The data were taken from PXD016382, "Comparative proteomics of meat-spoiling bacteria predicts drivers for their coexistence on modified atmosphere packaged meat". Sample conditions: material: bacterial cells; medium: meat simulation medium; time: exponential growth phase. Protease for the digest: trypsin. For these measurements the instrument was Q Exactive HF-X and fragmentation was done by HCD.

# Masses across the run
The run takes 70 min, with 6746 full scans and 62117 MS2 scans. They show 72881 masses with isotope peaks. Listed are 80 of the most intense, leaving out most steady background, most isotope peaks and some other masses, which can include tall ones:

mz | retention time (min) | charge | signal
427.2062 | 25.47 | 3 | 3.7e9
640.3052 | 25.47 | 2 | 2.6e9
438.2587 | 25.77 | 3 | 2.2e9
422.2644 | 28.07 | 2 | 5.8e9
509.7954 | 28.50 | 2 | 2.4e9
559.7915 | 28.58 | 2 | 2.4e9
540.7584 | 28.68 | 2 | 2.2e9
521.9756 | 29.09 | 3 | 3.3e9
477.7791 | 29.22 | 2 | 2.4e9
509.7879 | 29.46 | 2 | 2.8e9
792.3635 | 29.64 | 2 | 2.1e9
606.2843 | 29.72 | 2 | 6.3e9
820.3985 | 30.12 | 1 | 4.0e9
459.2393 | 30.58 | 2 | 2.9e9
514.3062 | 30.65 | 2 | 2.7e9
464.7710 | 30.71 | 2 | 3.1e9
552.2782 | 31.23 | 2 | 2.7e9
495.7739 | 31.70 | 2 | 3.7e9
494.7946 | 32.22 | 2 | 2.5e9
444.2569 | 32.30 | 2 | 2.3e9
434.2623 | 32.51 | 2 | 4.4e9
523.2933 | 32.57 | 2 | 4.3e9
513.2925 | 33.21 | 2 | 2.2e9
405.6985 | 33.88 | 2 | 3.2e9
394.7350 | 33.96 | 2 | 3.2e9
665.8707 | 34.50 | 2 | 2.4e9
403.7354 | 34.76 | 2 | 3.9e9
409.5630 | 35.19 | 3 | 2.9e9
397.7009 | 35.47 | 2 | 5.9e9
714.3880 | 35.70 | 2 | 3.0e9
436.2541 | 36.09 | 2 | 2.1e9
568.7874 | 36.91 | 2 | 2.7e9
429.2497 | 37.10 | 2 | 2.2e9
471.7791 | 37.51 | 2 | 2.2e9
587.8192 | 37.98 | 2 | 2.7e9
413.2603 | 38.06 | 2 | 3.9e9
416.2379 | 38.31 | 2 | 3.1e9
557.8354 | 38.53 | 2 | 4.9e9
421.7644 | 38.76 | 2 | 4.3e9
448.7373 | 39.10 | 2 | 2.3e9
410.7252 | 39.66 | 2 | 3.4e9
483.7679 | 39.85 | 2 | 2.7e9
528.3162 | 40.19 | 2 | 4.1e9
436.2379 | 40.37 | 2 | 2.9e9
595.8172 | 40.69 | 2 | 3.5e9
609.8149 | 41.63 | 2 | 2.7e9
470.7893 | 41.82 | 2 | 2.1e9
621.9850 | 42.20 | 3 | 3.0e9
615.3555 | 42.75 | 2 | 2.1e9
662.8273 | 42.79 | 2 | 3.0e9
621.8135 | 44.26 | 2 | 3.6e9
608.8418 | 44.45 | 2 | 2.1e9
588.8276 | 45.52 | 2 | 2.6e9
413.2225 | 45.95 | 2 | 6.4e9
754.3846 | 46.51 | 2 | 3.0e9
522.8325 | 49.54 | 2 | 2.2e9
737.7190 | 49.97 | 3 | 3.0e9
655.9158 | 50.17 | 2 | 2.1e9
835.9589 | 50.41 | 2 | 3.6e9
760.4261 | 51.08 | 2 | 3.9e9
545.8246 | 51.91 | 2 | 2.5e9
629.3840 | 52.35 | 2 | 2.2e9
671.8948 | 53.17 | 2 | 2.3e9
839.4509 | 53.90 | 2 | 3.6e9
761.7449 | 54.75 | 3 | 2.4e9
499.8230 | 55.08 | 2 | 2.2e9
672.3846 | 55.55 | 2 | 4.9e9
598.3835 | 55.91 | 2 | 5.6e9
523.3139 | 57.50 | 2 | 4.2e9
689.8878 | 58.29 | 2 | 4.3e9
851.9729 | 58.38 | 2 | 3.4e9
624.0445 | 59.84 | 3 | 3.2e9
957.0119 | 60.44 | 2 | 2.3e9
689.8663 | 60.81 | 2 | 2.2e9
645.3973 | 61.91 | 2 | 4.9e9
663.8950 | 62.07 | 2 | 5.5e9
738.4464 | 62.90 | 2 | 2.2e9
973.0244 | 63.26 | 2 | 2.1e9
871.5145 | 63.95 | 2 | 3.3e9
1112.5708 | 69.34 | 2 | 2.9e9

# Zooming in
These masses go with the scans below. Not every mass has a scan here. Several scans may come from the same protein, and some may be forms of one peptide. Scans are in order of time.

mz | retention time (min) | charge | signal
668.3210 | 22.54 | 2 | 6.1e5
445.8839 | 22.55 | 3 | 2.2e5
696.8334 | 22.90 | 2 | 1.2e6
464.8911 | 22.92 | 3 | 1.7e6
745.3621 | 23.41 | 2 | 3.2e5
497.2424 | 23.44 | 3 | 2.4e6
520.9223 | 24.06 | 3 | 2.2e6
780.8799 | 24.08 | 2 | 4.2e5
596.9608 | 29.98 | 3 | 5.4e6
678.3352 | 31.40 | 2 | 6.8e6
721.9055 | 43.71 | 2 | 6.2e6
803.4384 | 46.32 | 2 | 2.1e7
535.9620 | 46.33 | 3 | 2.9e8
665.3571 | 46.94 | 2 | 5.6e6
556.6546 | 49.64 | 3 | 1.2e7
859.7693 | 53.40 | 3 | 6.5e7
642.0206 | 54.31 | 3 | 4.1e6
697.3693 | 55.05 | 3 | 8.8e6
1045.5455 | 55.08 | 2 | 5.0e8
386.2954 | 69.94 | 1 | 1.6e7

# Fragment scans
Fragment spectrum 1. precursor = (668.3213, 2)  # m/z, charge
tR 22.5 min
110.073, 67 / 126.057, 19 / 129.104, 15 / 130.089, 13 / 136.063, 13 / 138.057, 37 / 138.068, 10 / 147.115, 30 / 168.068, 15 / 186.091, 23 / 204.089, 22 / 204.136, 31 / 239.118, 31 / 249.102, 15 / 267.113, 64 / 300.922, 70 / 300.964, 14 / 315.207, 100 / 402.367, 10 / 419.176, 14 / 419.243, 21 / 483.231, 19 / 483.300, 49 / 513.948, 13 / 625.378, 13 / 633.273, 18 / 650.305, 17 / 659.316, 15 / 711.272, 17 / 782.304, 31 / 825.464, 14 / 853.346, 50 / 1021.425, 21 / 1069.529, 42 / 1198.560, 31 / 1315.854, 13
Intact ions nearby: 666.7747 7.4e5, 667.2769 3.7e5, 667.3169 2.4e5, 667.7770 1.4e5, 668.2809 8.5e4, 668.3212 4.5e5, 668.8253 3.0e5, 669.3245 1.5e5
Peptide call: HEEDEAAAPAPAK (0.99)
Fragment assignments: y3 (315.21), H immonium (110.07), b2 (267.11), b8 (853.35), y5 (483.30), y11 (1069.53), y12 (1198.56), a2 (239.12), b7 (782.30), y1 (147.12), b10 (1021.43), b6 (711.27), y1-H2O (129.10), b2-H2O (249.10), precursor-H2O++ (659.32), y9 (825.46), y7 (625.38), y1-NH3 (130.09)

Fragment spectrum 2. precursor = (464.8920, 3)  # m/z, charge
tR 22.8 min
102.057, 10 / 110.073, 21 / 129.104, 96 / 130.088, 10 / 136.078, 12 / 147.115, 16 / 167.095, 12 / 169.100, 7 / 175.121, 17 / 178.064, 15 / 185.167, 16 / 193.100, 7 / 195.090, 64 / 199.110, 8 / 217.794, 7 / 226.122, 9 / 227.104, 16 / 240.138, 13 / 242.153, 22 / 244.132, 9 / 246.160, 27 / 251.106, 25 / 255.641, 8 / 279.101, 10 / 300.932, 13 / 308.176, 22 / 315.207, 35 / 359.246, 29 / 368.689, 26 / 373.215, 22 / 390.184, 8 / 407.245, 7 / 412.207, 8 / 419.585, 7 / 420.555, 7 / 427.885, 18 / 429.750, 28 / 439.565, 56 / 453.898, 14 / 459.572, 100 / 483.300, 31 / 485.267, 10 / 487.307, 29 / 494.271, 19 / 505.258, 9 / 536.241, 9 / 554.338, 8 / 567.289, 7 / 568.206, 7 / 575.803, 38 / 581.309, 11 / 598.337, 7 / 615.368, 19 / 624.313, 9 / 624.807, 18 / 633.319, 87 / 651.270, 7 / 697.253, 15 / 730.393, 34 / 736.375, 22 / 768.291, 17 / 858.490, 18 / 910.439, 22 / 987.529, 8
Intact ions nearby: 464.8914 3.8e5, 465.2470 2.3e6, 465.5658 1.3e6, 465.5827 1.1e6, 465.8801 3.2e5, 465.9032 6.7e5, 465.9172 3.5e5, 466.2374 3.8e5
Against scan 1, the neutral mass is about 57.03 Da heavier. The peaks in common include scan 1's y1, y3 and y5. Shifted by that mass: that scan's b6 to 768.29 (b7 here).
Peptide call: GHEEDEAAAPAPAK (0.99)
Fragment assignments: y1-H2O (129.10), b2 (195.09), y3 (315.21), y5 (483.30), y5++ (242.15), H immonium (110.07), b7 (768.29), y1 (147.12), b6 (697.25), a2 (167.10), E immonium (102.06), y1-NH3 (130.09), y6 (554.34), b5 (568.21)

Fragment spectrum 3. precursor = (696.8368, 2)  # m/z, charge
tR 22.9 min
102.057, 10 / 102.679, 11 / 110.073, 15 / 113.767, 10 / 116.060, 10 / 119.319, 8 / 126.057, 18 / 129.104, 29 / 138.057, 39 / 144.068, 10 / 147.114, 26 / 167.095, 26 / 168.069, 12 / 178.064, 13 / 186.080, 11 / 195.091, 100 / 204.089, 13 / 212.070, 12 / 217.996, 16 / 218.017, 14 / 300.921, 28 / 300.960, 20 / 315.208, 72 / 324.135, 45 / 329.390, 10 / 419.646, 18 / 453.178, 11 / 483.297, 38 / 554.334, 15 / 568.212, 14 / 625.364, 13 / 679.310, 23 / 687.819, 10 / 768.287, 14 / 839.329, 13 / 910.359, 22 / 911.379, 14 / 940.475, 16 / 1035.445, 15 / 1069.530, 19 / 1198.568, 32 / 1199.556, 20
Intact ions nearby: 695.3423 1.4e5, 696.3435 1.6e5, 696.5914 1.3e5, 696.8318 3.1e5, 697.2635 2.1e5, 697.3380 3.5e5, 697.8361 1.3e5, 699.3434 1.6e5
Same neutral mass as scan 2, in a different charge state and at about the same time. Shared peaks include that scan's b2, b5, b7, y1, y3, y5 and y6.
Peptide call: GHEEDEAAAPAPAK (0.99)
Fragment assignments: b2 (195.09), y3 (315.21), b3 (324.14), y5 (483.30), y12 (1198.57), y1-H2O (129.10), y1 (147.11), a2 (167.10), b9 (910.36), y11 (1069.53), y10 (940.48), y6 (554.33), H immonium (110.07), b5 (568.21), b7 (768.29), y7 (625.36), b8 (839.33), b4 (453.18), precursor-H2O++ (687.82), E immonium (102.06)

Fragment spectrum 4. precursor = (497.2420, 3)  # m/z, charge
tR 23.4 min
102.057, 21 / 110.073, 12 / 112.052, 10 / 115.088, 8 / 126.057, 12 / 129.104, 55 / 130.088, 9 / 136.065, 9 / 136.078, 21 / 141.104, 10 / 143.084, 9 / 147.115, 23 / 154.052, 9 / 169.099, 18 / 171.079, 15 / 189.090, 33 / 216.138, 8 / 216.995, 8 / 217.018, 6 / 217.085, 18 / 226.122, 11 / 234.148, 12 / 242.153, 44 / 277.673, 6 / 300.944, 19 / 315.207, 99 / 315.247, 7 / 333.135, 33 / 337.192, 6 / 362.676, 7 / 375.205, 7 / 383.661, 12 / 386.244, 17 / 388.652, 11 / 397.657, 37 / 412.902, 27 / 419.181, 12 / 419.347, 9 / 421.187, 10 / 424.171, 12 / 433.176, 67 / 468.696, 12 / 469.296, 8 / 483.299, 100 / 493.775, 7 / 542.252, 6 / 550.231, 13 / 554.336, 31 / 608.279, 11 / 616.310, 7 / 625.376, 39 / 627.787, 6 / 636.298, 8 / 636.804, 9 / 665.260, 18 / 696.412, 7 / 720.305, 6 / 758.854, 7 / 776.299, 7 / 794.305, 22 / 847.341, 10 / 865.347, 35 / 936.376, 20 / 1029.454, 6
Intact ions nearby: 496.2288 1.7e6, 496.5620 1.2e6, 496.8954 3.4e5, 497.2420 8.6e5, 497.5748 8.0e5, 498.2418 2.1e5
Relative to scan 3, the neutral mass is about 97.05 Da heavier. The peaks in common include that scan's y1, y3, y5, y6 and y7. Shifted by that mass: scan 3's b3 to 421.19 (b4 here), b4 to 550.23 (b5 here), b5 to 665.26 (b6 here), b7 to 865.35 (b8 here), b8 to 936.38 (b9 here).
Peptide call: PGHEEDEAAAPAPAK (0.99)
Fragment assignments: y5 (483.30), y3 (315.21), b8++ (433.18), y1-H2O (129.10), y5++ (242.15), y7 (625.38), b7++ (397.66), b8 (865.35), b6++ (333.14), y6 (554.34), y1 (147.12), b7 (794.31), E immonium (102.06), b9 (936.38), AP internal (169.10), b6 (665.26), y4 (386.24), b5 (550.23), b9++ (468.70), H immonium (110.07), b8-H2O++ (424.17), b7-H2O++ (388.65), AP-CO internal (141.10), b4 (421.19), b8-H2O (847.34), AA internal (143.08), y1-NH3 (130.09), AA-CO internal (115.09), b7-H2O (776.30), y8 (696.41), y6++ (277.67), b13-H2O++ (627.79), APAP internal (337.19)

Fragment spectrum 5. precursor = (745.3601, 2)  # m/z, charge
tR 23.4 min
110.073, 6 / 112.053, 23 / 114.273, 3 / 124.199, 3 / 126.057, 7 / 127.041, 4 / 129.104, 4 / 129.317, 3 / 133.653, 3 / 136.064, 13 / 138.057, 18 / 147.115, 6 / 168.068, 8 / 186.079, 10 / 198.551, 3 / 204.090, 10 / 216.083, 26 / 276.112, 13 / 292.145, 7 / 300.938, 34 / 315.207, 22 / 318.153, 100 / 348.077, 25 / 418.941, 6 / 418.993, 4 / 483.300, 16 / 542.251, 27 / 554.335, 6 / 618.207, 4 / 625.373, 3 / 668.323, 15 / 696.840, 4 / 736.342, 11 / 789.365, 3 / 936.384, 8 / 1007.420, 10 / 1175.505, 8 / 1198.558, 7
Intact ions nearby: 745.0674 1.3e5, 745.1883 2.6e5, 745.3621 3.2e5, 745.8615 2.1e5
Same neutral mass as scan 4, at another charge and at about the same time. Recurring here: scan 4's b9, y1, y3, y5, y6 and y7.
Peptide call: PGHEEDEAAAPAPAK (0.99)
Fragment assignments: y3 (315.21), y5 (483.30), y13++ (668.32), precursor-H2O++ (736.34), b10 (1007.42), b12 (1175.51), b9 (936.38), b3 (292.15), y12 (1198.56), H immonium (110.07), y6 (554.34), y1 (147.12), y14++ (696.84), y1-H2O (129.10), y7 (625.37)

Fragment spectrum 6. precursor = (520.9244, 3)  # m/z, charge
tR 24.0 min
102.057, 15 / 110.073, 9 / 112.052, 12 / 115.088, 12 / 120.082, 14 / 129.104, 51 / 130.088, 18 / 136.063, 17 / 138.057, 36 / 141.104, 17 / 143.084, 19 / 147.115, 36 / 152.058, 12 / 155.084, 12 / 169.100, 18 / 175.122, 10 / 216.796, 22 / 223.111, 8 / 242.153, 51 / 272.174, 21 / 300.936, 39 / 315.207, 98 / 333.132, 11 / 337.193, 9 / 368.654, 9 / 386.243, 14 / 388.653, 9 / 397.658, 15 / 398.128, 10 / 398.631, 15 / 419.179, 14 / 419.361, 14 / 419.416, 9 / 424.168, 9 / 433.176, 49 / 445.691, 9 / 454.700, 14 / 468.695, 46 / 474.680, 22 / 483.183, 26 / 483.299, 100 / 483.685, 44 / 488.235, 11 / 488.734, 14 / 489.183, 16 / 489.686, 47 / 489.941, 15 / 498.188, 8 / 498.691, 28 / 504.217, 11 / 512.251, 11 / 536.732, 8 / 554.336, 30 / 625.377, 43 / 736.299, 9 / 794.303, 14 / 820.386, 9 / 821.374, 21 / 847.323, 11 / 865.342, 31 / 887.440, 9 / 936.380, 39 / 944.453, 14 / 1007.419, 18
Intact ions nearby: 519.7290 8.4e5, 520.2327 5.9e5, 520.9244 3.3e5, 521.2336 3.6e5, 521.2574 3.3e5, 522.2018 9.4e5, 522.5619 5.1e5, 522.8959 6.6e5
Compared with scan 5, this peptide measures about 71.05 Da heavier. Recurring here: that scan's y1, y3, y5, y6 and y7. Moved by the same mass: scan 5's b9 to 1007.42 (b10 here).
Peptide call: APGHEEDEAAAPAPAK (0.99)
Fragment assignments: y5 (483.30), y3 (315.21), y1-H2O (129.10), y5++ (242.15), b8++ (433.18), b9++ (468.70), y7 (625.38), b9 (936.38), y1 (147.12), b8 (865.34), y6 (554.34), AA internal (143.08), y1-NH3 (130.09), b2 (169.10), b10 (1007.42), a2 (141.10), E immonium (102.06), y4 (386.24), AA-CO internal (115.09), PG internal (155.08), b10++ (504.22), b7 (736.30), b7++ (368.65), H immonium (110.07), b8-H2O++ (424.17), APAP internal (337.19)

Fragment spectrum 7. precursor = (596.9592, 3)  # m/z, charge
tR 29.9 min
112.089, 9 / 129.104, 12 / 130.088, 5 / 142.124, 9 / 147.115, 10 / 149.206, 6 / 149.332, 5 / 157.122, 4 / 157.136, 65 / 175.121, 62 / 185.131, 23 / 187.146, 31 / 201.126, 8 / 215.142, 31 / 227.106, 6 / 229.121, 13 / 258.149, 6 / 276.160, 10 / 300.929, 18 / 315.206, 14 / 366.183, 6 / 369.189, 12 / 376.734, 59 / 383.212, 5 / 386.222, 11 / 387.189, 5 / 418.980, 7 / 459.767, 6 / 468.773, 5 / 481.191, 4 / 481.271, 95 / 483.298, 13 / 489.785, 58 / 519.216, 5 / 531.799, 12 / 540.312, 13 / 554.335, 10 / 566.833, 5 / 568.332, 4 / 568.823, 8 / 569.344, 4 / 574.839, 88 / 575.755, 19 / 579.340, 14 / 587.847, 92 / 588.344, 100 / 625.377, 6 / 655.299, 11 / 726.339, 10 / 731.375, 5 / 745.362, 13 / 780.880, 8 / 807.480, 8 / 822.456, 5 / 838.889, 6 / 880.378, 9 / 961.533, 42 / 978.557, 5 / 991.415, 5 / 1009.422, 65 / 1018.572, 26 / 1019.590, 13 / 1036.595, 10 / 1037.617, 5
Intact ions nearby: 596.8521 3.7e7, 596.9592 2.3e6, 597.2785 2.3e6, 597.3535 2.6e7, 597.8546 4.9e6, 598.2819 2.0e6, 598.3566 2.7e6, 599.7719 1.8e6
Relative to scan 6, the neutral mass is about 228.10 Da heavier. The peaks in common include that scan's y1, y3, y5, y6 and y7.
Peptide call: IDAPGHEEDEAAAPAPAK (0.90)
Fragment assignments: y3 (315.21), y5 (483.30), b2 (229.12), y15++ (745.36), y1-H2O (129.10), y6 (554.34), y1 (147.12), a2 (201.13), y16++ (780.88), y7 (625.38), y1-NH3 (130.09)

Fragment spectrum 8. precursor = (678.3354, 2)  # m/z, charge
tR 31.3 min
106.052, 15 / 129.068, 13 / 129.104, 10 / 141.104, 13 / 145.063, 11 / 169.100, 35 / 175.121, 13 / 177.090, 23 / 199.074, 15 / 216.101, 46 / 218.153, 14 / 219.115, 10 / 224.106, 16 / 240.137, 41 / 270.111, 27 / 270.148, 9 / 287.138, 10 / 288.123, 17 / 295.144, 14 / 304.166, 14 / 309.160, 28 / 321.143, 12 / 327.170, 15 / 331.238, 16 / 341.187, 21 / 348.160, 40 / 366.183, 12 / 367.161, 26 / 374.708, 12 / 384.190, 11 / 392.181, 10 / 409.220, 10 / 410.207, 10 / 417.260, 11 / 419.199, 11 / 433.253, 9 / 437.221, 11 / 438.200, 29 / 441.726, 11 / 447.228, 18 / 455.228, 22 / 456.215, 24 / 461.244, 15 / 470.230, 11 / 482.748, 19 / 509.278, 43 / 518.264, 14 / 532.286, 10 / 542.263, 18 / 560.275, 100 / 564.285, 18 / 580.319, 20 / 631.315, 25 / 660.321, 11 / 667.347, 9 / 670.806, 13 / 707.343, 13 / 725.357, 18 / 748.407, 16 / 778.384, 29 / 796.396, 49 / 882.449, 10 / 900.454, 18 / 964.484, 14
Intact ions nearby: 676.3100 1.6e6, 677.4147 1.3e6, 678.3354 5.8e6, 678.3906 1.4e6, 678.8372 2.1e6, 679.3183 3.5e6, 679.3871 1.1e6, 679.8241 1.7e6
Peptide call: ESAPAPTAAPAASGAS (0.99)
Fragment assignments: y7 (560.28), b9 (796.40), y3-H2O (216.10), PAPTAA internal (509.28), APA internal (240.14), AP internal (169.10), b5-H2O (438.20), b9-H2O (778.38), b3-H2O (270.11), b4-H2O (367.16), y8 (631.32), b5 (456.22), y2 (177.09), PAASGA internal (455.23), APTA internal (341.19), y11 (900.45), y7-H2O (542.26), b8 (725.36), b3 (288.12), b2-H2O (199.07), y1 (106.05), SAPA internal (327.17), b11 (964.48), AP-CO internal (141.10), GA internal (129.07), b8-H2O (707.34), y4 (321.14), SG internal (145.06), PAASG internal (384.19), AASG internal (287.14), y11-H2O (882.45), y5 (392.18), APT internal (270.15)

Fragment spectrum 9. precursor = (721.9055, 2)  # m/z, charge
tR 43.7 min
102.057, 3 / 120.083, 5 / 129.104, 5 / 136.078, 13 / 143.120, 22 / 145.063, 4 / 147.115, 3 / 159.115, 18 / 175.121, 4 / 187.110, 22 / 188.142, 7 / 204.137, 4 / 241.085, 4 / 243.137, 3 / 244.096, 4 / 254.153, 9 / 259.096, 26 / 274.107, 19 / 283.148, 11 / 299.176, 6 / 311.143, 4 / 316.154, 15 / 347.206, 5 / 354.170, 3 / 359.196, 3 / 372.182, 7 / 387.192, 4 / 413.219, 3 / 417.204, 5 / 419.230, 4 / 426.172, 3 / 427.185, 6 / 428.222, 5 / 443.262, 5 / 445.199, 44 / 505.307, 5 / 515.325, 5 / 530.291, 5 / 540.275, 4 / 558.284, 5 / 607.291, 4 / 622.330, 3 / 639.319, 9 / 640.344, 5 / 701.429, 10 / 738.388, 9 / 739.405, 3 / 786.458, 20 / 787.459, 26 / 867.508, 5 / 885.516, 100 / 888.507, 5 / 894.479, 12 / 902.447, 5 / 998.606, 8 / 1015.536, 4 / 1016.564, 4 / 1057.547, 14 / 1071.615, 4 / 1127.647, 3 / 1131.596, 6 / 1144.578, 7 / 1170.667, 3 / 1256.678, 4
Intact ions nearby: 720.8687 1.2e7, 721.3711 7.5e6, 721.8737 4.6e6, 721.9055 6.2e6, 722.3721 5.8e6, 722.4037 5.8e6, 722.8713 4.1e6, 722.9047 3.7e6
Peptide call: SVEEIPSPVTGTVK (0.90)
Fragment assignments: y9 (885.52), b4 (445.20), EE internal (259.10), b2 (187.11), a2 (159.12), b3 (316.15), y7 (701.43), y10 (998.61), EEI internal (372.18), b4-H2O (427.19), y1-H2O (129.10), a5 (530.29), y9++ (443.26), y5 (505.31), y9-H2O (867.51), a4 (417.20), b5 (558.28), EE-H2O internal (241.09), b5-H2O (540.28), y11 (1127.65), E immonium (102.06), y1 (147.12), EEI-H2O internal (354.17), EI internal (243.14), VTGT internal (359.20)

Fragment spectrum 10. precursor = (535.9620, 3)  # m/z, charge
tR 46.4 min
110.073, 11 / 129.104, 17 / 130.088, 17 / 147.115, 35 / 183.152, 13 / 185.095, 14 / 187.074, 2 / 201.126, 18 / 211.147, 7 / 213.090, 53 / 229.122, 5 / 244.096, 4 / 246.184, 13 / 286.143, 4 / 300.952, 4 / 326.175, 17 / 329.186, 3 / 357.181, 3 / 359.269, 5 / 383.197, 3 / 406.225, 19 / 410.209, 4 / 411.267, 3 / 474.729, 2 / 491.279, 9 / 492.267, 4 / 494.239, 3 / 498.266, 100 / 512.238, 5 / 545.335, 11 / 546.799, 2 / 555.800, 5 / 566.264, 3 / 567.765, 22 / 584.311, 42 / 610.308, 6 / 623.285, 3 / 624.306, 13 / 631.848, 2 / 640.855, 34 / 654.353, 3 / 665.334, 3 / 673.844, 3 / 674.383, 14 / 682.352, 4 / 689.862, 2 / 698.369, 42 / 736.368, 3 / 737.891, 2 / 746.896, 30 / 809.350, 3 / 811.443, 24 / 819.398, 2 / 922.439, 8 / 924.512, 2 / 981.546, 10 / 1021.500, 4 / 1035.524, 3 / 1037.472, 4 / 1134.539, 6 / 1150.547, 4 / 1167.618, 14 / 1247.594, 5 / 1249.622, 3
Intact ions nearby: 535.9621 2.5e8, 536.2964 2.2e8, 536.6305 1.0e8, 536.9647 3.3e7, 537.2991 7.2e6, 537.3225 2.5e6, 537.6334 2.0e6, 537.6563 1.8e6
Peptide call: LPDIGEGIHEGEIVK (0.99)
Fragment assignments: y14+++ (498.27), PD internal (213.09), y11++ (584.31), y13++ (698.37), y1 (147.12), y12++ (640.86), y14++ (746.90), y7 (811.44), y7++ (406.23), DI-CO internal (201.13), y1-NH3 (130.09), b3 (326.18), y1-H2O (129.10), PD-CO internal (185.10), y6 (674.38), y11 (1167.62), a2 (183.15), y2 (246.18), b12++ (624.31), y5 (545.34), H immonium (110.07), y9 (981.55), y9++ (491.28), b2 (211.15), y3 (359.27), y10++ (555.80), DI internal (229.12), PDIGE internal (512.24), b12 (1247.59), b7 (682.35), DIG internal (286.14), GEG internal (244.10), a7 (654.35), PDIG internal (383.20), IGEG internal (357.18), y13-NH3++ (689.86), y14-H2O++ (737.89), y10-H2O++ (546.80), y12-H2O++ (631.85), GE internal (187.07)

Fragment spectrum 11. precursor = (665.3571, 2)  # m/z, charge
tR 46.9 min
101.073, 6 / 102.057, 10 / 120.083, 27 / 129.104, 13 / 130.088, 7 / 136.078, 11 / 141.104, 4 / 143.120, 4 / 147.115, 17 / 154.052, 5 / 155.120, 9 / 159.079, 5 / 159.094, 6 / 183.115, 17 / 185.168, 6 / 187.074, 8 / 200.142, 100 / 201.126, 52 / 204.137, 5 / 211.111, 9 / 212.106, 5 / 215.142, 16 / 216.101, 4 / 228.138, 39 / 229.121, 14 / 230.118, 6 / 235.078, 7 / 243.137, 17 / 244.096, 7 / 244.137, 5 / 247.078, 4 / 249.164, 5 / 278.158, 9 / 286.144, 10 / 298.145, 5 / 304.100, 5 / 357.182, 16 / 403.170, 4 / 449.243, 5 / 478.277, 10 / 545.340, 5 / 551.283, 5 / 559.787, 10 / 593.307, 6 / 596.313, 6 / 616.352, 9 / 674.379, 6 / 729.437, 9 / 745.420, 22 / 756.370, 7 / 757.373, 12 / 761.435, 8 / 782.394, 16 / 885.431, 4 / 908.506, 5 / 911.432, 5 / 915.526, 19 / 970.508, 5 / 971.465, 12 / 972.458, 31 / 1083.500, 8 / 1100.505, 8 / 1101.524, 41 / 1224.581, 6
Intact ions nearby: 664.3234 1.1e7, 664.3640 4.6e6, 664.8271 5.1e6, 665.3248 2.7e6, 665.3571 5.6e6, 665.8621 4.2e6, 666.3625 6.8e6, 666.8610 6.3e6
Peptide call: DIGEGIAEGEIVK (0.99)
Fragment assignments: a2 (201.13), y7 (745.42), y9 (915.53), y1 (147.12), IGEG internal (357.18), b2 (229.12), y1-H2O (129.10), E immonium (102.06), b3 (286.14), b2-H2O (211.11), y1-NH3 (130.09), GEG internal (244.10), y6 (674.38), y5 (545.34)

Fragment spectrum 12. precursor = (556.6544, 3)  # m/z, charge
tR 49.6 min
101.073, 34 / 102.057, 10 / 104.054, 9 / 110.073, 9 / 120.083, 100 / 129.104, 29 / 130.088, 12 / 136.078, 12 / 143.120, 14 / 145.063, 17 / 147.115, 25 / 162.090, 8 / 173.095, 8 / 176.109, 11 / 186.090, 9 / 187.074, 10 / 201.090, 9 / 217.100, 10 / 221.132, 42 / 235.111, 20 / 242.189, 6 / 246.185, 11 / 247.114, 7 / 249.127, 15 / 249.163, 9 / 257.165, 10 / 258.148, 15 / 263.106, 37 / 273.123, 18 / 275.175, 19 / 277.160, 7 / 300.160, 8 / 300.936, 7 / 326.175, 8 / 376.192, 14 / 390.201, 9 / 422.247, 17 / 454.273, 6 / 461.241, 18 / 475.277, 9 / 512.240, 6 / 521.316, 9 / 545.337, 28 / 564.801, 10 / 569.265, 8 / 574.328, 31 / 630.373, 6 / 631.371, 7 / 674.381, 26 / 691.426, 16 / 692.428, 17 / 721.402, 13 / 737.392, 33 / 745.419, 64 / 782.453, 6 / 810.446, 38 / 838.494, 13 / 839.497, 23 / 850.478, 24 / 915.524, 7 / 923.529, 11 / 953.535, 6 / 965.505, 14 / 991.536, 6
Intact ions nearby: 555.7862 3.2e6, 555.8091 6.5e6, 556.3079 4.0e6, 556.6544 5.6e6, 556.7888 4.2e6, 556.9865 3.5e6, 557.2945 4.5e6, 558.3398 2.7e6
Against scan 11, the neutral mass is about 338.24 Da heavier. Recurring here: scan 11's y1, y5, y6, y7 and y9.
Peptide call: KLPDIGEGIAEGEIVK (0.99)
Fragment assignments: y7 (745.42), b8 (810.45), y1-H2O (129.10), y5 (545.34), y6 (674.38), y1 (147.12), b5-H2O++ (275.18), y1-NH3 (130.09), y2 (246.19), b9 (923.53), E immonium (102.06), LPD internal (326.18), IGE internal (300.16), PDIGEG internal (569.27), y9 (915.52), PDIGE internal (512.24), b2 (242.19), a8 (782.45), b4 (454.27)

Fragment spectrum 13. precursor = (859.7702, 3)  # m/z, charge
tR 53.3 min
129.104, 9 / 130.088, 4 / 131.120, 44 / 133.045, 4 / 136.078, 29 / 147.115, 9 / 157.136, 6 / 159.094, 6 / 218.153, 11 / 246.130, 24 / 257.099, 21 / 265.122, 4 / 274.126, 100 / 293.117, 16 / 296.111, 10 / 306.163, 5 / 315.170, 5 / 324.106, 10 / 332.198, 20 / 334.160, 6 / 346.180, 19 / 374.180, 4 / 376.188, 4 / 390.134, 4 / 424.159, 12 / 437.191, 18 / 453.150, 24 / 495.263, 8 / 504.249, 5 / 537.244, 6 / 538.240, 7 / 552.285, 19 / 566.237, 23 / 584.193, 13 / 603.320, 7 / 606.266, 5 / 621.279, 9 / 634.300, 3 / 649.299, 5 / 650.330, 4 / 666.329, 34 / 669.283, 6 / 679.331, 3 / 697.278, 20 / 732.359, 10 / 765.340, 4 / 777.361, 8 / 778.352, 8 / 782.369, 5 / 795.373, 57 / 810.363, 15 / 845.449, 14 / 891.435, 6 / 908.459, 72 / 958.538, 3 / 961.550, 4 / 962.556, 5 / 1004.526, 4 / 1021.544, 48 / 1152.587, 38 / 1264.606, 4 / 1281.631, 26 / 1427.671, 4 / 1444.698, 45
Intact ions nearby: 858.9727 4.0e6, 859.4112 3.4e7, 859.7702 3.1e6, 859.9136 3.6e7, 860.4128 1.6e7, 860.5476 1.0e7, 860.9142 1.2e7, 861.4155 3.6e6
Peptide call: WFVKPGDTINEDDTLLEVQNDK picked at isotope +1 (0.85); alternatively anything else (0.15)
Fragment assignments: y7 (845.45), y6 (732.36), y1 (147.12), y1-H2O (129.10), y5 (603.32), b2 (334.16), W immonium (159.09), a2 (306.16), y4 (504.25), y3 (376.19), y1-NH3 (130.09), y8 (958.54)

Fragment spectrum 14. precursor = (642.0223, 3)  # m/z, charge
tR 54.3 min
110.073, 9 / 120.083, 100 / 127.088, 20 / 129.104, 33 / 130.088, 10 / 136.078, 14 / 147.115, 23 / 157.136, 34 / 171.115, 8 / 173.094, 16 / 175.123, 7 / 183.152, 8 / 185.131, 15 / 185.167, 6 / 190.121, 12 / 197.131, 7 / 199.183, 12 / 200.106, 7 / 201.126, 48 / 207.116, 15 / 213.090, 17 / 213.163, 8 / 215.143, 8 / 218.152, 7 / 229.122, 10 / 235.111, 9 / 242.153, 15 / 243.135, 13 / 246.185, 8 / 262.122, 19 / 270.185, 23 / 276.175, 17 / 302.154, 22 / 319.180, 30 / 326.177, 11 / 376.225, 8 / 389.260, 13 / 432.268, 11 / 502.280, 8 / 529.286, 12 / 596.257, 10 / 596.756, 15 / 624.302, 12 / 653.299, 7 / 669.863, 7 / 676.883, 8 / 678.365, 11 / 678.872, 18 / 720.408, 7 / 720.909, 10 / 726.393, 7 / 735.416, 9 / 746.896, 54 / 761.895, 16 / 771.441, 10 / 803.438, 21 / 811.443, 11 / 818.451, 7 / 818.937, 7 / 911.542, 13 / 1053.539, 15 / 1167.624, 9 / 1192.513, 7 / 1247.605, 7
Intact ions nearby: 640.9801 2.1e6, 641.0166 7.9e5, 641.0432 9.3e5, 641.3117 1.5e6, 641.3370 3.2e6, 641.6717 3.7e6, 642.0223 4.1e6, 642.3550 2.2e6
Peptide call: [Carbamyl]-FKLPDIGEGIHEGEIVK (0.35); alternatively anything else (0.65)
Fragment assignments: F immonium (120.08), y14++ (746.90), y1-H2O (129.10), b2 (319.18), y1 (147.12), b2-NH3 (302.15), y15++ (803.44), LPD internal (326.18), b3 (432.27), y7 (811.44), y1-NH3 (130.09), y11 (1167.62), H immonium (110.07), y2 (246.19)

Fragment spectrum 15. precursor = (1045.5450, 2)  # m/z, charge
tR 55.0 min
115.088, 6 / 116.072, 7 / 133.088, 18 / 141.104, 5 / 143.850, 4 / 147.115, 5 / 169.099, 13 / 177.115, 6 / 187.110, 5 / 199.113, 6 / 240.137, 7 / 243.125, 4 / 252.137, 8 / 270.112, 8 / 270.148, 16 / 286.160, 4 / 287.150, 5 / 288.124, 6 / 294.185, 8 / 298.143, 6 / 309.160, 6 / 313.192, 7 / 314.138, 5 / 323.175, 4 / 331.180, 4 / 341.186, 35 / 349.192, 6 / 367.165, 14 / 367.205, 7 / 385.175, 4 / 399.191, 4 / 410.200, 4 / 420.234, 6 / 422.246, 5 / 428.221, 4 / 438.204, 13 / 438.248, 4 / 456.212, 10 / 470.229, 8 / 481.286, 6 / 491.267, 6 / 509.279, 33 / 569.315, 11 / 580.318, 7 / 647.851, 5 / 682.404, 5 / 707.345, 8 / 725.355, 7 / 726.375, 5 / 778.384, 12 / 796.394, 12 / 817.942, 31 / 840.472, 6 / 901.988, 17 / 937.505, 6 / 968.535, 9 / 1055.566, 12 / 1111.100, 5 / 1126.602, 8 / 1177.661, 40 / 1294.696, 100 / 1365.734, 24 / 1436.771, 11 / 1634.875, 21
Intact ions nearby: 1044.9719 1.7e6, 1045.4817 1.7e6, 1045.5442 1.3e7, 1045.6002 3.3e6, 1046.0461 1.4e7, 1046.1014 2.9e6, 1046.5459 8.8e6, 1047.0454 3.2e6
Compared with scan 8, the neutral mass is about 734.42 Da heavier. The peaks in common include scan 8's b3, b5, b8 and b9. Moved by the same mass: that scan's y1 to 840.47 (y7 here), y4 to 1055.57 (y10 here), y5 to 1126.60 (y11 here), y7 to 1294.70 (y13 here), y8 to 1365.73 (y14 here).
Peptide call: ESAPAPTAAPAASGASALFQFK (0.99)
Fragment assignments: y13 (1294.70), APTA internal (341.19), PAPTAA internal (509.28), y17++ (817.94), y14 (1365.73), y17 (1634.88), y19++ (901.99), APT internal (270.15), b4-H2O (367.17), AP internal (169.10), b5-H2O (438.20), y10 (1055.57), b9 (796.39), b9-H2O (778.38), y4 (569.32), y15 (1436.77), b5 (456.21), y9 (968.54), y11 (1126.60), APT-H2O internal (252.14), b8-H2O (707.35), y2 (294.19), b3-H2O (270.11), APA internal (240.14), PAPT internal (367.21), b8 (725.36), y7 (840.47), y20++ (937.51), b3 (288.12), y13++ (647.85), AP-CO internal (141.10), y5 (682.40), y3 (422.25), y1 (147.12), b4 (385.18), a5 (428.22)

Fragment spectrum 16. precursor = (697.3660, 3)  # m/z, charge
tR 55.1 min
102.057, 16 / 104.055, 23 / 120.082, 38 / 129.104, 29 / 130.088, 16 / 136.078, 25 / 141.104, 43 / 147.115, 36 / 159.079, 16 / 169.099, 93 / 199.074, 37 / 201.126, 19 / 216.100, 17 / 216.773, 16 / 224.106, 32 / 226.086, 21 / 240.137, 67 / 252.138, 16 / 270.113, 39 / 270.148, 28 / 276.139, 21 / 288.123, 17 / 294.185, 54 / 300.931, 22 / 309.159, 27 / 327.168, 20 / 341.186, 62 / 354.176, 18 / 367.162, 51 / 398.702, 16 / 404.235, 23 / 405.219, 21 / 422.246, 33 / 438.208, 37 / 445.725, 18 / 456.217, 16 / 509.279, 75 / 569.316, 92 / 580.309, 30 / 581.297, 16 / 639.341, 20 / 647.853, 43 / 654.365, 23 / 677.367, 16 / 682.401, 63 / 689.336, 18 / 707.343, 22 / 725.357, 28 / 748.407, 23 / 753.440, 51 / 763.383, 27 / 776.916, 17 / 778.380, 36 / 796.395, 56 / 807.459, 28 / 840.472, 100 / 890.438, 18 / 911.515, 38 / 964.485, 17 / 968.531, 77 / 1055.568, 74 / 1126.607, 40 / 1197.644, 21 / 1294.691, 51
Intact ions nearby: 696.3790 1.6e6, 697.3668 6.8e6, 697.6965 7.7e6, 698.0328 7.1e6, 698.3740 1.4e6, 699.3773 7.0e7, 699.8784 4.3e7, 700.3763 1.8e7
Same neutral mass as scan 15, in a different charge state and at about the same time. The peaks in common include that scan's y4, y5, y7, y9, y10, y11, y13 and y13++.
Peptide call: ESAPAPTAAPAASGASALFQFK (0.99)
Fragment assignments: y7 (840.47), AP internal (169.10), y4 (569.32), y9 (968.53), PAPTAA internal (509.28), y10 (1055.57), APA internal (240.14), y5 (682.40), APTA internal (341.19), b9 (796.40), y2 (294.19), y6 (753.44), y13 (1294.69), y13++ (647.85), AP-CO internal (141.10), y11 (1126.61), b3-H2O (270.11), y8 (911.52), F immonium (120.08), b5-H2O (438.21), b2-H2O (199.07), b9-H2O (778.38), y1 (147.12), y3 (422.25), y1-H2O (129.10), APT internal (270.15), b8 (725.36), y3-H2O (404.24), b8-H2O (707.34), y3-NH3 (405.22), FQ internal (276.14), y12 (1197.64), y13-NH3++ (639.34), b3 (288.12), b11 (964.49), ASG internal (216.10), b5 (456.22), a1 (102.06), y1-NH3 (130.09), SA internal (159.08), APT-H2O internal (252.14)

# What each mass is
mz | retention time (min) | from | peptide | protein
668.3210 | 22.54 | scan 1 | HEEDEAAAPAPAK | Dihydrolipoamide acetyltransferase component of pyruvate dehydrogenase complex (A0A7Z8G3R1)
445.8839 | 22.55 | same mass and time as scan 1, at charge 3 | HEEDEAAAPAPAK | Dihydrolipoamide acetyltransferase component of pyruvate dehydrogenase complex (A0A7Z8G3R1)
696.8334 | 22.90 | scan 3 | GHEEDEAAAPAPAK | Dihydrolipoamide acetyltransferase component of pyruvate dehydrogenase complex (A0A7Z8G3R1)
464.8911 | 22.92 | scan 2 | GHEEDEAAAPAPAK | Dihydrolipoamide acetyltransferase component of pyruvate dehydrogenase complex (A0A7Z8G3R1)
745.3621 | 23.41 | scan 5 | PGHEEDEAAAPAPAK | Dihydrolipoamide acetyltransferase component of pyruvate dehydrogenase complex (A0A7Z8G3R1)
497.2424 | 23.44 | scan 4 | PGHEEDEAAAPAPAK | Dihydrolipoamide acetyltransferase component of pyruvate dehydrogenase complex (A0A7Z8G3R1)
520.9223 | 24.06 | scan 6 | APGHEEDEAAAPAPAK | Dihydrolipoamide acetyltransferase component of pyruvate dehydrogenase complex (A0A7Z8G3R1)
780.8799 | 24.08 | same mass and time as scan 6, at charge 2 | APGHEEDEAAAPAPAK | Dihydrolipoamide acetyltransferase component of pyruvate dehydrogenase complex (A0A7Z8G3R1)
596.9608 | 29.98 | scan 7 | IDAPGHEEDEAAAPAPAK | Dihydrolipoamide acetyltransferase component of pyruvate dehydrogenase complex (A0A7Z8G3R1)
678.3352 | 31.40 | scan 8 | ESAPAPTAAPAASGAS | Dihydrolipoamide acetyltransferase component of pyruvate dehydrogenase complex (A0A7Z8G3R1)
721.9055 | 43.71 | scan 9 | SVEEIPSPVTGTVK | Dihydrolipoamide acetyltransferase component of pyruvate dehydrogenase complex (A0A7Z8G3R1)
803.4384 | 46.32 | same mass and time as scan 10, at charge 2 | LPDIGEGIHEGEIVK | Dihydrolipoamide acetyltransferase component of pyruvate dehydrogenase complex (A0A7Z8G3R1)
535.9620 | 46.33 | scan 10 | LPDIGEGIHEGEIVK | Dihydrolipoamide acetyltransferase component of pyruvate dehydrogenase complex (A0A7Z8G3R1)
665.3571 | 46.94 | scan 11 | DIGEGIAEGEIVK | Dihydrolipoamide acetyltransferase component of pyruvate dehydrogenase complex (A0A7Z8G3R1)
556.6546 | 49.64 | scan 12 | KLPDIGEGIAEGEIVK | Dihydrolipoamide acetyltransferase component of pyruvate dehydrogenase complex (A0A7Z8G3R1)
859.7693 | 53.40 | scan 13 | WFVKPGDTINEDDTLLEVQNDK picked at isotope +1 | Dihydrolipoamide acetyltransferase component of pyruvate dehydrogenase complex (A0A7Z8G3R1)
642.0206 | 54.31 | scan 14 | [Carbamyl]-FKLPDIGEGIHEGEIVK (only a guess) | Dihydrolipoamide acetyltransferase component of pyruvate dehydrogenase complex (A0A7Z8G3R1), if the peptide is right
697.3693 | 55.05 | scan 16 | ESAPAPTAAPAASGASALFQFK | Dihydrolipoamide acetyltransferase component of pyruvate dehydrogenase complex (A0A7Z8G3R1)
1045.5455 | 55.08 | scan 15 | ESAPAPTAAPAASGASALFQFK | Dihydrolipoamide acetyltransferase component of pyruvate dehydrogenase complex (A0A7Z8G3R1)
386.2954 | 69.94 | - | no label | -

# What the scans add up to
- Scans 1, 2, 3, 4, 5, 6, 7, 8, 9, 10, 11, 12, 13, 15 and 16: 12 peptides of Dihydrolipoamide acetyltransferase component of pyruvate dehydrogenase complex (CKN69_11240, A0A7Z8G3R1). These scans cover residues 7-57 and 76-130 of its 547 residues. Scan 14 may belong here too.